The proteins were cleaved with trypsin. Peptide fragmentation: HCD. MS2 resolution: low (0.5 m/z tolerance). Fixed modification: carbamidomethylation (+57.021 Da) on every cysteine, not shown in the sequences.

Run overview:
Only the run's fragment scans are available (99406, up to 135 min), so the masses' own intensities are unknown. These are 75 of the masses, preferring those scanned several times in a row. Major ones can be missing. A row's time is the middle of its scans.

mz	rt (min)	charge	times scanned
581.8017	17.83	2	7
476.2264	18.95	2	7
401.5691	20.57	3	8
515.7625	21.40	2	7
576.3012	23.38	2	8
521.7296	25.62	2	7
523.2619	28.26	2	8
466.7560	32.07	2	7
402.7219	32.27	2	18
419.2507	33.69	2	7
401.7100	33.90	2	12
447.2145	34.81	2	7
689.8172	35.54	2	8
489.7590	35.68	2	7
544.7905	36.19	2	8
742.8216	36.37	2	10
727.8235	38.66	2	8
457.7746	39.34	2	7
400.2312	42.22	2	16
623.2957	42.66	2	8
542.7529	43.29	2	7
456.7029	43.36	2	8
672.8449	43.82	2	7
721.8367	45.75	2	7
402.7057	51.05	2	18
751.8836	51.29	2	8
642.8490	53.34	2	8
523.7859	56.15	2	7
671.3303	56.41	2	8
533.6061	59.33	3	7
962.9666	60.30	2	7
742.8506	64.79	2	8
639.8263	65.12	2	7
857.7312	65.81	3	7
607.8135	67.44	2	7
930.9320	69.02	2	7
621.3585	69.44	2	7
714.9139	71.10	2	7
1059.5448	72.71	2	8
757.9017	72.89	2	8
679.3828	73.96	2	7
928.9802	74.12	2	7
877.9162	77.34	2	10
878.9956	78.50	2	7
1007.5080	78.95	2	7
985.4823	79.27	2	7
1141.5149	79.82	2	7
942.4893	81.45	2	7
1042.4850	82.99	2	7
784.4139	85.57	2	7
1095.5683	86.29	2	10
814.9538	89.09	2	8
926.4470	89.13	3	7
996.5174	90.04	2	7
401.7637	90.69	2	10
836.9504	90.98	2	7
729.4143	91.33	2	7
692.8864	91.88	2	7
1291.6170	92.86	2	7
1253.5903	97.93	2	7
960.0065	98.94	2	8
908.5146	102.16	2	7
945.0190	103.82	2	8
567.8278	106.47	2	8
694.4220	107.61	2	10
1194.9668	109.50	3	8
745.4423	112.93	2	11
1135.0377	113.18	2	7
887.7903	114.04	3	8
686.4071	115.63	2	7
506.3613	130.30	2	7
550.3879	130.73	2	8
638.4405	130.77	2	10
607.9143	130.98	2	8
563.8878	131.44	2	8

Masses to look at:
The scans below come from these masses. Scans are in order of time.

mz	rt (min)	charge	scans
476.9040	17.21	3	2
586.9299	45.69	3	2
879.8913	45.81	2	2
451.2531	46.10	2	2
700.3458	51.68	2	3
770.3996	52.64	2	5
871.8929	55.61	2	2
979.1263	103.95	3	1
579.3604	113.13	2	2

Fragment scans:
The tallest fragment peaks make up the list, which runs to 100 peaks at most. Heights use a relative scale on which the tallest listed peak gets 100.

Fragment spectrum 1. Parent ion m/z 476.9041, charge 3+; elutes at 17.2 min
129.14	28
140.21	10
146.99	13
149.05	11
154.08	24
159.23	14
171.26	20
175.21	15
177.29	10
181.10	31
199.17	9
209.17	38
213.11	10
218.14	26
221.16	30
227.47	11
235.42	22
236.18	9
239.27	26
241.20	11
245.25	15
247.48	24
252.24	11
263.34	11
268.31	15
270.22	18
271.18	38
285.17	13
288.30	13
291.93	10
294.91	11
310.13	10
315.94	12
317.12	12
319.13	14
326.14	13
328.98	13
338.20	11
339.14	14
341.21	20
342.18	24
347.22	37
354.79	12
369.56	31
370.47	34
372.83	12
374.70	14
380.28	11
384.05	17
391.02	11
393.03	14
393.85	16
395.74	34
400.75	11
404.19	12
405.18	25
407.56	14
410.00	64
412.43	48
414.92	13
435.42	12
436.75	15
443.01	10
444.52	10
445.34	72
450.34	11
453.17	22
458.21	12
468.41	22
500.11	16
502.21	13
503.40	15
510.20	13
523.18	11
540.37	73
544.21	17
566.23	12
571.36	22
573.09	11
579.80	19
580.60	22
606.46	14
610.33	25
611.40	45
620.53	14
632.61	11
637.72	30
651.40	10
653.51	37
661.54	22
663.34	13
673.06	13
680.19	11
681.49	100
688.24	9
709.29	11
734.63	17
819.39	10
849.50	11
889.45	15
Best candidate: RAPSPTAHAPTAHD
Probability: 0.99
Peak labels: [(271.18, "y2"), (342.18, "y3"), (410.00, "b8 2+"), (412.43, "b4"), (445.34, "b9 2+"), (540.37, "y5"), (611.40, "y6"), (681.49, "b7"), (819.39, "y8")]

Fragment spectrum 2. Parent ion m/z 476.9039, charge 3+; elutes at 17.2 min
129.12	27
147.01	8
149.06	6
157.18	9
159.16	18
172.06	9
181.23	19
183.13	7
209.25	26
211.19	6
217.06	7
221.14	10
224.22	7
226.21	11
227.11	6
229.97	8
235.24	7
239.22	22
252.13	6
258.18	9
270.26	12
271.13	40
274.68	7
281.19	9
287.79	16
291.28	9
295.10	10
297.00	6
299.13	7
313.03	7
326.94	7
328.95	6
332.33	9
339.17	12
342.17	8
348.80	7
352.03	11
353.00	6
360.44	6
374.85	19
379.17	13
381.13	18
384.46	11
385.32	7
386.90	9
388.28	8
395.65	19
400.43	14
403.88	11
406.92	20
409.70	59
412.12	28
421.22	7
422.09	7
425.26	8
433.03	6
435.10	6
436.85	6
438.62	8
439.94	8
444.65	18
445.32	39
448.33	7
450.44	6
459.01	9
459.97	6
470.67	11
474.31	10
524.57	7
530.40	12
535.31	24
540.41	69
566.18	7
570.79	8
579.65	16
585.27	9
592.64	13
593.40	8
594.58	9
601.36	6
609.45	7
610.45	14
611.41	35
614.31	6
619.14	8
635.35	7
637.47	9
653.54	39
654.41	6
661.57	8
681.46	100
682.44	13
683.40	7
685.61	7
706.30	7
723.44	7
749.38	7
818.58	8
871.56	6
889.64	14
The same precursor as scan 1 and at about the same time. The peaks in common include that scan's b7, b8 2+, b9 2+, y2, y3, y5 and y6.
Best candidate: RAPSPTAHAPTAHD
Probability: 0.99
Peak labels: [(211.19, "b2-NH3"), (271.13, "y2"), (342.17, "y3"), (374.85, "y7 2+"), (409.70, "b8 2+"), (445.32, "b9 2+"), (540.41, "y5"), (601.36, "y12 2+"), (610.45, "b6"), (611.41, "y6"), (681.46, "b7"), (682.44, "b7 13C"), (818.58, "b8"), (889.64, "b9")]

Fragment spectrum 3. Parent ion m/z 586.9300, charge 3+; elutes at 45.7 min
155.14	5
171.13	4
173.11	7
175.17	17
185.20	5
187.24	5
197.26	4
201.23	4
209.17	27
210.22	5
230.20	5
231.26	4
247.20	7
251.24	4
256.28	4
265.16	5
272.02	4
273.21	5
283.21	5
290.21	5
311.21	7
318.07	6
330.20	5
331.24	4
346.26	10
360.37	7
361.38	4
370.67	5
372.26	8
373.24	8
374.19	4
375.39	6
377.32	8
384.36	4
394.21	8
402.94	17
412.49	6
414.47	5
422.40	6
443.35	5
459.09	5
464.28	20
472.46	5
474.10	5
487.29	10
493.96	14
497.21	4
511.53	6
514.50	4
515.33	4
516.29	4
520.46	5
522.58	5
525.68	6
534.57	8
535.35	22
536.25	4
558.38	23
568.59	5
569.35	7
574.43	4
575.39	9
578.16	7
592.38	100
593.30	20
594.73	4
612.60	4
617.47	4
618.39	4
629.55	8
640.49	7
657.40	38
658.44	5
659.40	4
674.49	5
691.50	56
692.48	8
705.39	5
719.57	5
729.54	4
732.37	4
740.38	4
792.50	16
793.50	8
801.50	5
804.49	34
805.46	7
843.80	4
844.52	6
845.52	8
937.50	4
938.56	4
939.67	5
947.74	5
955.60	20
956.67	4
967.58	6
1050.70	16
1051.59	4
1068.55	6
Best candidate: AHYDAVM(+15.99)YTVGASSDR
Probability: 0.99
Peak labels: [(175.17, "y1"), (209.17, "b2"), (290.21, "y2"), (346.26, "y7 2+"), (372.26, "b3"), (377.32, "y3"), (402.94, "b7 2+"), (464.28, "y4"), (487.29, "b4"), (535.35, "y5"), (536.25, "y5 13C"), (558.38, "b5"), (575.39, "y6-NH3 or b10-H2O 2+"), (592.38, "y6"), (593.30, "y6 13C"), (657.40, "b6"), (658.44, "b6 13C"), (691.50, "y7"), (692.48, "y7 13C"), (792.50, "y8"), (793.50, "y8 13C"), (804.49, "b7"), (805.46, "b7 13C"), (844.52, "y15 2+"), (955.60, "y9"), (956.67, "y9 13C"), (967.58, "b8"), (1068.55, "b9")]

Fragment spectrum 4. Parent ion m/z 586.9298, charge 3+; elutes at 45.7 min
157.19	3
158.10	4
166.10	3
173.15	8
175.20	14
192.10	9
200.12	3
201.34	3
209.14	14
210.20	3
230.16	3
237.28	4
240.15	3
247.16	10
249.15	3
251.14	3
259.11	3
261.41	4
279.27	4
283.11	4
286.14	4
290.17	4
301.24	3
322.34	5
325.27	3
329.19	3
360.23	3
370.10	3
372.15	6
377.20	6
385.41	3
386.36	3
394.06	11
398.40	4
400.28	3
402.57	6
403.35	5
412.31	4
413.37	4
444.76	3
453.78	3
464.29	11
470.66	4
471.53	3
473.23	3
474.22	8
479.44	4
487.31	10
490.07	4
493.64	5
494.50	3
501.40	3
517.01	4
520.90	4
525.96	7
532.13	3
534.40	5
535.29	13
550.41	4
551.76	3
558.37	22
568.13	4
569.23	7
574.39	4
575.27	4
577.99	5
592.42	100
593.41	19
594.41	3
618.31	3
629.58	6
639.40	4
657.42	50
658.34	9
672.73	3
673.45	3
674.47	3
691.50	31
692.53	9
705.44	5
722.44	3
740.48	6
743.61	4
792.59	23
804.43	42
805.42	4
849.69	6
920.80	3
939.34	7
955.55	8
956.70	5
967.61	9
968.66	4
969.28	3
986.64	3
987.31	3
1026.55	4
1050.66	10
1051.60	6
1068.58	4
The same precursor as scan 3 and at about the same time. The peaks in common include that scan's y1, y2, y3, y4, y6, y7, y8 and y9.
Best candidate: AHYDAVM(+15.99)YTVGASSDR
Probability: 0.99
Peak labels: [(175.20, "y1"), (209.14, "b2"), (290.17, "y2"), (377.20, "y3"), (464.29, "y4"), (487.31, "b4"), (558.37, "b5"), (574.39, "y6-H2O"), (592.42, "y6"), (593.41, "y6 13C"), (657.42, "b6"), (658.34, "b6 13C"), (673.45, "y7-H2O"), (674.47, "y7-NH3"), (691.50, "y7"), (692.53, "y7 13C"), (792.59, "y8"), (804.43, "b7"), (805.42, "b7 13C"), (955.55, "y9"), (956.70, "y9 13C"), (967.61, "b8"), (968.66, "b8 13C"), (1068.58, "b9")]

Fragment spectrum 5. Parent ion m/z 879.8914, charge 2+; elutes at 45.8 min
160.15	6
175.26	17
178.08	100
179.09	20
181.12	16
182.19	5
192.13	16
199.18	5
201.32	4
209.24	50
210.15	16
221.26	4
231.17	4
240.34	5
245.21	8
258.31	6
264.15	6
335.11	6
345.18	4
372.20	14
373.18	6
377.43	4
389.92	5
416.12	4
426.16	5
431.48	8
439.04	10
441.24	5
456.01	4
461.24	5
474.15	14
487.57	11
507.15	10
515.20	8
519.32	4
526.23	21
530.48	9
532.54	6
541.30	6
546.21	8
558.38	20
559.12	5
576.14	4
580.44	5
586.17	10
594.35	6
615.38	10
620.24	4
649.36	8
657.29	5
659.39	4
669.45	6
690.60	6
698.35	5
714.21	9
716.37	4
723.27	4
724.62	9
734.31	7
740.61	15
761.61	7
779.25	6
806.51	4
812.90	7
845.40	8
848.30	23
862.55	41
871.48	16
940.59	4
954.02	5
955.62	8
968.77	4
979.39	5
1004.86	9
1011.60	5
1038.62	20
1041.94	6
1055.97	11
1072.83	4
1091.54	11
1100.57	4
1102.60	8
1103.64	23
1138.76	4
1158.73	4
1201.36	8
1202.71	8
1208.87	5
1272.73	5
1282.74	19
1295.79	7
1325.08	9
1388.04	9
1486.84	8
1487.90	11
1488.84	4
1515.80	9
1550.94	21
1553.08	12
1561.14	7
The same neutral mass as scan 3, in a different charge state and at about the same time. The peaks in common include that scan's b2, b3, b5, b6, y1, y3 and y9.
Best candidate: AHYDAVM(+15.99)YTVGASSDR
Probability: 0.99
Peak labels: [(175.26, "y1"), (181.12, "a2"), (209.24, "b2"), (372.20, "b3"), (377.43, "y3"), (530.48, "a5"), (558.38, "b5"), (657.29, "b6"), (955.62, "y9"), (1102.60, "y10"), (1272.73, "y12"), (1295.79, "b12"), (1550.94, "y14")]

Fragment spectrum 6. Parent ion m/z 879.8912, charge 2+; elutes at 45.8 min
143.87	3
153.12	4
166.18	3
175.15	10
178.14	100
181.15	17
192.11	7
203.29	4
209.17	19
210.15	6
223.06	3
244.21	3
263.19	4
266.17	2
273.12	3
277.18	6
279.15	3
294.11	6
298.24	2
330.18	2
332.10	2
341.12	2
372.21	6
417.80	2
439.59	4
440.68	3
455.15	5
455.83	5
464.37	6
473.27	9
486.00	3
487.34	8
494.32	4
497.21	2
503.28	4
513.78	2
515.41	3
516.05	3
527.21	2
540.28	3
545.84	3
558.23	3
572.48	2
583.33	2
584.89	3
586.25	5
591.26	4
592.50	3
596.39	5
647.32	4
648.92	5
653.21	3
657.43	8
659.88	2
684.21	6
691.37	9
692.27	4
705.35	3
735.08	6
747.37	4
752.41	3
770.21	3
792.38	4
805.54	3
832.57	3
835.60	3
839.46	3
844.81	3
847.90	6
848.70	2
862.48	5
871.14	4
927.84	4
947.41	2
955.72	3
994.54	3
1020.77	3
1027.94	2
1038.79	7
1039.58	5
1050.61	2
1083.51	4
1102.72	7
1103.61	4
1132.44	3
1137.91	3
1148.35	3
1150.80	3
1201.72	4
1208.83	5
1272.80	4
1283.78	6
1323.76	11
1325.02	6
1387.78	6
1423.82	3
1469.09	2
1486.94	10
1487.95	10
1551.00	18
Same neutral mass as scan 4, in a different charge state and at about the same time. Shared peaks include scan 4's b2, b4, b5, b6, y1, y4, y7 and y9.
Best candidate: AHYDAVM(+15.99)YTVGASSDR
Probability: 0.99
Peak labels: [(175.15, "y1"), (181.15, "a2"), (209.17, "b2"), (372.21, "b3"), (464.37, "y4"), (487.34, "b4"), (540.28, "b5-H2O"), (558.23, "b5"), (657.43, "b6"), (691.37, "y7"), (692.27, "y7 13C"), (955.72, "y9"), (1050.61, "b9-H2O"), (1102.72, "y10"), (1103.61, "y10 13C"), (1201.72, "y11"), (1272.80, "y12"), (1387.78, "y13"), (1551.00, "y14")]

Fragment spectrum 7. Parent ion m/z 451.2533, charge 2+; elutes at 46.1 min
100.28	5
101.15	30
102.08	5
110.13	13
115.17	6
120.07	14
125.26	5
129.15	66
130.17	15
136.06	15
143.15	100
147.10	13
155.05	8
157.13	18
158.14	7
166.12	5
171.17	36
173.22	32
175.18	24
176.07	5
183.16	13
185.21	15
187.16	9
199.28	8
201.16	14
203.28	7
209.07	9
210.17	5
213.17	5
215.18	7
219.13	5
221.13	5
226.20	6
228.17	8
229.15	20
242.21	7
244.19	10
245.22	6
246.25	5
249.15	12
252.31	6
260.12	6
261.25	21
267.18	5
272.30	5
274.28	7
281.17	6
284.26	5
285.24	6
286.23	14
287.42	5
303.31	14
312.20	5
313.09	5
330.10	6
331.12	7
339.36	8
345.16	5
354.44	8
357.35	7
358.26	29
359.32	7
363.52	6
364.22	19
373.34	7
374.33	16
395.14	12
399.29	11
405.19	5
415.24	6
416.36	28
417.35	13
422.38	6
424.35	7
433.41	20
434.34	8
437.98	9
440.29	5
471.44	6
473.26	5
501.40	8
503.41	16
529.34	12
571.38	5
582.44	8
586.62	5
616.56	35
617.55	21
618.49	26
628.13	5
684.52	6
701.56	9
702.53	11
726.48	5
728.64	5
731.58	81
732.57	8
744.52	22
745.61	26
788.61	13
Best candidate: AVLDELNK
Probability: 0.98
Peak labels: [(129.15, "y1-H2O"), (143.15, "a2"), (147.10, "y1"), (171.17, "b2"), (244.19, "y2-NH3"), (261.25, "y2"), (284.26, "b3"), (374.33, "y3"), (399.29, "b4"), (503.41, "y4"), (618.49, "y5"), (731.58, "y6"), (732.57, "y6 13C")]

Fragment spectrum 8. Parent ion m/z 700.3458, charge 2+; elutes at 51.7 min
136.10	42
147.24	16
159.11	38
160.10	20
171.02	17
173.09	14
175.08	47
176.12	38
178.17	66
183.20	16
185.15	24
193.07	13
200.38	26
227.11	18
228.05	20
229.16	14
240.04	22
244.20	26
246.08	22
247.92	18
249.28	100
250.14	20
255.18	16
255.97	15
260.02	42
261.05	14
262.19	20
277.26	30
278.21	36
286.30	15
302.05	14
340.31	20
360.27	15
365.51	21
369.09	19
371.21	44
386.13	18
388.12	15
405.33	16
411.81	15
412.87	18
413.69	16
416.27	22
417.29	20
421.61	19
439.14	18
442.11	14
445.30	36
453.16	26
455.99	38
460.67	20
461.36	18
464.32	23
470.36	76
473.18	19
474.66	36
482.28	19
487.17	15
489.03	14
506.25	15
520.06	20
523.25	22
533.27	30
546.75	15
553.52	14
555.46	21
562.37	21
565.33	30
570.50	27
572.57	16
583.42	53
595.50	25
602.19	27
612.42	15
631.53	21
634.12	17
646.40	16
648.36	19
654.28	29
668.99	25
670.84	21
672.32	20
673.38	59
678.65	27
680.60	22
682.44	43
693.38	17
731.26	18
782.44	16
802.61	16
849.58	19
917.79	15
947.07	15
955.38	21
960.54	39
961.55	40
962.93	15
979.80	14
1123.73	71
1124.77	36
Best candidate: unassigned

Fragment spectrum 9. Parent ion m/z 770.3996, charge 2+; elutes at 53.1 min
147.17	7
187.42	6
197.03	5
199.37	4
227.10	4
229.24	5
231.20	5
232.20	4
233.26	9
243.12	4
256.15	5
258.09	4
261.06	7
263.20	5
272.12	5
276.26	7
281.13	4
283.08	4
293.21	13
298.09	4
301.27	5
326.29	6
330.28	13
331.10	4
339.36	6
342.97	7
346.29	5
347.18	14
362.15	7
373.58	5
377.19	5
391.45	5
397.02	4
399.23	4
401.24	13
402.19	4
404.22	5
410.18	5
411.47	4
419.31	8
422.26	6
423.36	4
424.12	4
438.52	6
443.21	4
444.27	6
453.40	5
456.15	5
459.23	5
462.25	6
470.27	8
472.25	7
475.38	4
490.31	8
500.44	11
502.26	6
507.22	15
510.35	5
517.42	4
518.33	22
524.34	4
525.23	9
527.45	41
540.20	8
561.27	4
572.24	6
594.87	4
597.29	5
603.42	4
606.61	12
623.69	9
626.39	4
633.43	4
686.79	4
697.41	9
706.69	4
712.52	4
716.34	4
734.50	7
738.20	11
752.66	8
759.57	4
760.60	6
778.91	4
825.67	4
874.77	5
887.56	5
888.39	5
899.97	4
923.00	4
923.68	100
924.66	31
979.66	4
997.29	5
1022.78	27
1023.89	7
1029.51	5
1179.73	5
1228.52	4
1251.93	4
Best candidate: STTEVVPEAVPEGPK
Probability: 0.99
Peak labels: [(147.17, "y1"), (301.27, "y3"), (401.24, "b4-H2O"), (402.19, "b4-H2O 13C"), (419.31, "b4"), (490.31, "a5"), (500.44, "b5-H2O"), (510.35, "y5-NH3"), (518.33, "b5"), (527.45, "y5"), (626.39, "y6"), (697.41, "y7"), (923.68, "y9"), (924.66, "y9 13C"), (1022.78, "y10"), (1023.89, "y10 13C")]

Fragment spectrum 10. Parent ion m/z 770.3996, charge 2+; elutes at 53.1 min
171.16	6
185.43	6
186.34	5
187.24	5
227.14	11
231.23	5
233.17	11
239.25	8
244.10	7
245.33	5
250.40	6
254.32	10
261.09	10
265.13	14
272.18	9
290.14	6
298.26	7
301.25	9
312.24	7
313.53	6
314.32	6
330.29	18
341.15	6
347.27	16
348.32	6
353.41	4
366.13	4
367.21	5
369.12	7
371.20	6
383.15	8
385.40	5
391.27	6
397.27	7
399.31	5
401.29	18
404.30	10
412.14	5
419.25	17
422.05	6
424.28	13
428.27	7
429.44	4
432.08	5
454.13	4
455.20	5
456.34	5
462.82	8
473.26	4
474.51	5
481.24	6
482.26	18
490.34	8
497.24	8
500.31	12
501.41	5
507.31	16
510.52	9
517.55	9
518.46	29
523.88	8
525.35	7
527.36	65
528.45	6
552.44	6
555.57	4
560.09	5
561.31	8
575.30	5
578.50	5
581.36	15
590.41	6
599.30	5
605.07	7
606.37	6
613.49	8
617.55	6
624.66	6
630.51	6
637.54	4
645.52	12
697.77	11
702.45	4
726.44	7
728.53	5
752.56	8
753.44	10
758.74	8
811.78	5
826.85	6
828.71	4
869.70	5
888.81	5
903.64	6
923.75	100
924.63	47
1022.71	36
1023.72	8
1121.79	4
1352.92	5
The same precursor as scan 9 and at about the same time. Shared peaks include scan 9's b4, b5, y3, y5, y9 and y10.
Best candidate: STTEVVPEAVPEGPK
Probability: 0.99
Peak labels: [(171.16, "b2-H2O"), (227.14, "y2-NH3"), (272.18, "b3-H2O"), (290.14, "b3"), (301.25, "y3"), (391.27, "a4"), (401.29, "b4-H2O"), (419.25, "b4"), (490.34, "a5"), (500.31, "b5-H2O"), (501.41, "b5-H2O 13C"), (510.52, "y5-NH3"), (518.46, "b5"), (527.36, "y5"), (528.45, "y5 13C"), (599.30, "b6-H2O"), (617.55, "b6"), (923.75, "y9"), (924.63, "y9 13C"), (1022.71, "y10"), (1023.72, "y10 13C"), (1121.79, "y11")]

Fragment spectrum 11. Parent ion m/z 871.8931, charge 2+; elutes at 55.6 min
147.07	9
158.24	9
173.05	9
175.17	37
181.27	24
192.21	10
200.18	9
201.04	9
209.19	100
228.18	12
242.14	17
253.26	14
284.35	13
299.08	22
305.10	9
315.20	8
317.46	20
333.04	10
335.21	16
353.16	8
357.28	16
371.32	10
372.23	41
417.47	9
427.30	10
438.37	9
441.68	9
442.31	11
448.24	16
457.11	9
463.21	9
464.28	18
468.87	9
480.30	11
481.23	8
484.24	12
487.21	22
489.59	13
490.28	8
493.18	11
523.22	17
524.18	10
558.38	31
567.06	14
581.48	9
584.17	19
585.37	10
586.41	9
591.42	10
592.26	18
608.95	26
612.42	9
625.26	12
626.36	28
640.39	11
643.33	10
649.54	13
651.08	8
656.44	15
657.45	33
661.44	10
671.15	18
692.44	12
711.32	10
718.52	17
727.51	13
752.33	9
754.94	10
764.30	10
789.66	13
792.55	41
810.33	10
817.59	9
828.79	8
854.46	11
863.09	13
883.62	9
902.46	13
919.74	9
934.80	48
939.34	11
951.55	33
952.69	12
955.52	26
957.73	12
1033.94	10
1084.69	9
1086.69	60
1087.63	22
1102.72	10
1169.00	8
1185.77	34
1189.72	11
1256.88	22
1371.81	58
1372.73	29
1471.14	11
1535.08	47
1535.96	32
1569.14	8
Compared with scan 4, the neutral mass is about 16.00 Da lighter. Shared peaks include scan 4's b4, b5, b6, y1, y4, y6, y8 and y9. Shifted by that mass: that scan's b8 to 951.55.
Best candidate: AHYDAVMYTVGASSDR
Probability: 0.99
Peak labels: [(158.24, "y1-NH3"), (175.17, "y1"), (181.27, "a2"), (209.19, "b2"), (372.23, "b3"), (464.28, "y4"), (487.21, "b4"), (558.38, "b5"), (592.26, "y6"), (657.45, "b6"), (792.55, "y8"), (863.09, "p-H2O 2+"), (951.55, "b8"), (952.69, "b8 13C"), (955.52, "y9"), (1086.69, "y10"), (1087.63, "y10 13C"), (1185.77, "y11"), (1256.88, "y12"), (1371.81, "y13"), (1372.73, "y13 13C"), (1535.08, "y14"), (1535.96, "y14 13C")]

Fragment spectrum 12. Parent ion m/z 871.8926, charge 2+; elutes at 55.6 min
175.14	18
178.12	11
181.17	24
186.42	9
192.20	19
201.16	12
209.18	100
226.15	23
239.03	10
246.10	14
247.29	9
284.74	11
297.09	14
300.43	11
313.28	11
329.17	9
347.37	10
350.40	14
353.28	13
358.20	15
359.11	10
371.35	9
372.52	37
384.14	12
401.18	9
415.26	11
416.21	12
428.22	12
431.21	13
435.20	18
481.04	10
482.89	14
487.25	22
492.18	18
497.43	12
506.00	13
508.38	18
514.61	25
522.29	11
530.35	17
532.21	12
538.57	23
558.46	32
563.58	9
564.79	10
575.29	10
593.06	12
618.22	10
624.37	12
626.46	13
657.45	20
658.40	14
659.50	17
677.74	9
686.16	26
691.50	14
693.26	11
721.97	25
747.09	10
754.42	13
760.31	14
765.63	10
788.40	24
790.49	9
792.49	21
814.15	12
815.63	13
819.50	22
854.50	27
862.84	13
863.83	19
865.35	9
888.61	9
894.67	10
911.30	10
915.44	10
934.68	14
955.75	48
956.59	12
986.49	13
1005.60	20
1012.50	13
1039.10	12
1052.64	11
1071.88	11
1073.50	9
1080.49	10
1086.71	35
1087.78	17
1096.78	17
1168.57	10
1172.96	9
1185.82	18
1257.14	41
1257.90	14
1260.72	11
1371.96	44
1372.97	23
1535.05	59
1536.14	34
Same precursor as scan 11 and at about the same time. Shared peaks include that scan's b6, y1, y8, y9, y10, y11, y13 and y14.
Best candidate: AHYDAVMYTVGASSDR
Probability: 0.99
Peak labels: [(175.14, "y1"), (181.17, "a2"), (209.18, "b2"), (372.52, "b3"), (487.25, "b4"), (530.35, "a5"), (558.46, "b5"), (657.45, "b6"), (691.50, "y7"), (788.40, "b7"), (792.49, "y8"), (955.75, "y9"), (956.59, "y9 13C"), (1052.64, "b9"), (1086.71, "y10"), (1087.78, "y10 13C"), (1185.82, "y11"), (1371.96, "y13"), (1372.97, "y13 13C"), (1535.05, "y14"), (1536.14, "y14 13C")]

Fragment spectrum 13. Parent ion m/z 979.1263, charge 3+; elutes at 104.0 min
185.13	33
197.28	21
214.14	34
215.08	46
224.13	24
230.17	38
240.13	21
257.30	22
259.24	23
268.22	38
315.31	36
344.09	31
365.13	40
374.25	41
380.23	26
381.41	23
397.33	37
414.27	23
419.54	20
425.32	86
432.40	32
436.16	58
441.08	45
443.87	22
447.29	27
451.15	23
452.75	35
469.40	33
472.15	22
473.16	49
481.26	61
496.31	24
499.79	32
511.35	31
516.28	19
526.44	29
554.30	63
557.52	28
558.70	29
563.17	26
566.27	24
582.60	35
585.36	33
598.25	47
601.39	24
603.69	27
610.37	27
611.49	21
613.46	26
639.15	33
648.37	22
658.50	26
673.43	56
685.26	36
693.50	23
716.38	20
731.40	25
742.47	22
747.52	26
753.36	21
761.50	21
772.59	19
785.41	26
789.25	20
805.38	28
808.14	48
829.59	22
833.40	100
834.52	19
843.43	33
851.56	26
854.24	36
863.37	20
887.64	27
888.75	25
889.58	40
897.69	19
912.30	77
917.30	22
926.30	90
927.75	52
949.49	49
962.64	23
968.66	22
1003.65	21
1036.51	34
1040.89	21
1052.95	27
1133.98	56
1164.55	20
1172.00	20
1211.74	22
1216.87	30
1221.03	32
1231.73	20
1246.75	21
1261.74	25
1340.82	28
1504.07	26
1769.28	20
Best candidate: unidentified

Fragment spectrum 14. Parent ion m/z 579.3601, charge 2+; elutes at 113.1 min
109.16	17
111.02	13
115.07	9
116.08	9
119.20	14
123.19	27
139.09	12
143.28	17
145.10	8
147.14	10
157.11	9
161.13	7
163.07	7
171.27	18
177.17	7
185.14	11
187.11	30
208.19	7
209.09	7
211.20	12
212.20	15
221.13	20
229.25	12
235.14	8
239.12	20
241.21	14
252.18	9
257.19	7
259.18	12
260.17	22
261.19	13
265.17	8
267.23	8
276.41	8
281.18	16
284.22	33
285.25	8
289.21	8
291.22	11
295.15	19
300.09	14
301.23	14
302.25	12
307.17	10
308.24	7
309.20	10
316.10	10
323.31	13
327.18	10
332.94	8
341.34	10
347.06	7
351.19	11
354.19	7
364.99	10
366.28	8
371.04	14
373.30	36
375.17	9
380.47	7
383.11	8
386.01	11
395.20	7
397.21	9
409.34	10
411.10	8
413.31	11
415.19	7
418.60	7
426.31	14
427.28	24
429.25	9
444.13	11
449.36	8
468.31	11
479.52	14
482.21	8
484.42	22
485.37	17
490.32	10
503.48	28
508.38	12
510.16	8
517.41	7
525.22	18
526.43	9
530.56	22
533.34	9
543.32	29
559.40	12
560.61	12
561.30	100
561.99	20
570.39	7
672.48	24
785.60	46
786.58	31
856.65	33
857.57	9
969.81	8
Best candidate: STIAILDALLK
Probability: 0.99
Peak labels: [(147.14, "y1"), (161.13, "a2"), (260.17, "y2"), (284.22, "b3-H2O"), (302.25, "b3"), (373.30, "b4 or y3"), (468.31, "b5-H2O"), (559.40, "y5"), (570.39, "p-H2O 2+"), (672.48, "y6"), (785.60, "y7"), (856.65, "y8"), (857.57, "y8 13C"), (969.81, "y9")]

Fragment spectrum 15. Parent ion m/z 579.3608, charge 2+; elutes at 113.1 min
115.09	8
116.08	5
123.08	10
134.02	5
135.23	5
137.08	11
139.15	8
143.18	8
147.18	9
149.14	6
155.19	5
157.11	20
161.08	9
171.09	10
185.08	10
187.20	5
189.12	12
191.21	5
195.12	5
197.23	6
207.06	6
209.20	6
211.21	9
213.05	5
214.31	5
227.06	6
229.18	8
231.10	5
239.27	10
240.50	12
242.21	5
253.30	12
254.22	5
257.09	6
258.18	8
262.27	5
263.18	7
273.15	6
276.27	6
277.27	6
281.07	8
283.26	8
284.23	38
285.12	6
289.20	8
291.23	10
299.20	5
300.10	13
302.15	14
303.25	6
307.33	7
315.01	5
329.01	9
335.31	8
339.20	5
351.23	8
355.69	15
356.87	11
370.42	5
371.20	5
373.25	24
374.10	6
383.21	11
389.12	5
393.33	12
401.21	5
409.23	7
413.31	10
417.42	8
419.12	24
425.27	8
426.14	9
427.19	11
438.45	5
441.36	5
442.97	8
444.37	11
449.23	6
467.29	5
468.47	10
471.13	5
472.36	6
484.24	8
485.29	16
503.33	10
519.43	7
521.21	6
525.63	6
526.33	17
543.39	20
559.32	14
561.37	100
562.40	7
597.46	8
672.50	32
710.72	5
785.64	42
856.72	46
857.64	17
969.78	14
The same precursor as scan 14 and at about the same time. The peaks in common include that scan's b3, y1, y5, y6, y7, y8 and y9.
Best candidate: STIAILDALLK
Probability: 0.99
Peak labels: [(147.18, "y1"), (161.08, "a2"), (171.09, "b2-H2O"), (189.12, "b2"), (242.21, "y2-H2O"), (284.23, "b3-H2O"), (302.15, "b3"), (373.25, "b4 or y3"), (393.33, "y7 2+"), (444.37, "y4"), (468.47, "b5-H2O"), (559.32, "y5"), (672.50, "y6"), (785.64, "y7"), (856.72, "y8"), (857.64, "y8 13C"), (969.78, "y9")]

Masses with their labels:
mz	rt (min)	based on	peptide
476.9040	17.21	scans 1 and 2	RAPSPTAHAPTAHD
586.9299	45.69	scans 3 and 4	AHYDAVM(+15.99)YTVGASSDR
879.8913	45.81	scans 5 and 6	AHYDAVM(+15.99)YTVGASSDR
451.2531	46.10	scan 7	AVLDELNK
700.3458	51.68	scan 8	unlabelled
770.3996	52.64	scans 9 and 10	STTEVVPEAVPEGPK
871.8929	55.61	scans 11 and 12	AHYDAVMYTVGASSDR
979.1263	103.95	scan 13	unlabelled
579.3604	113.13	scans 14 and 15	STIAILDALLK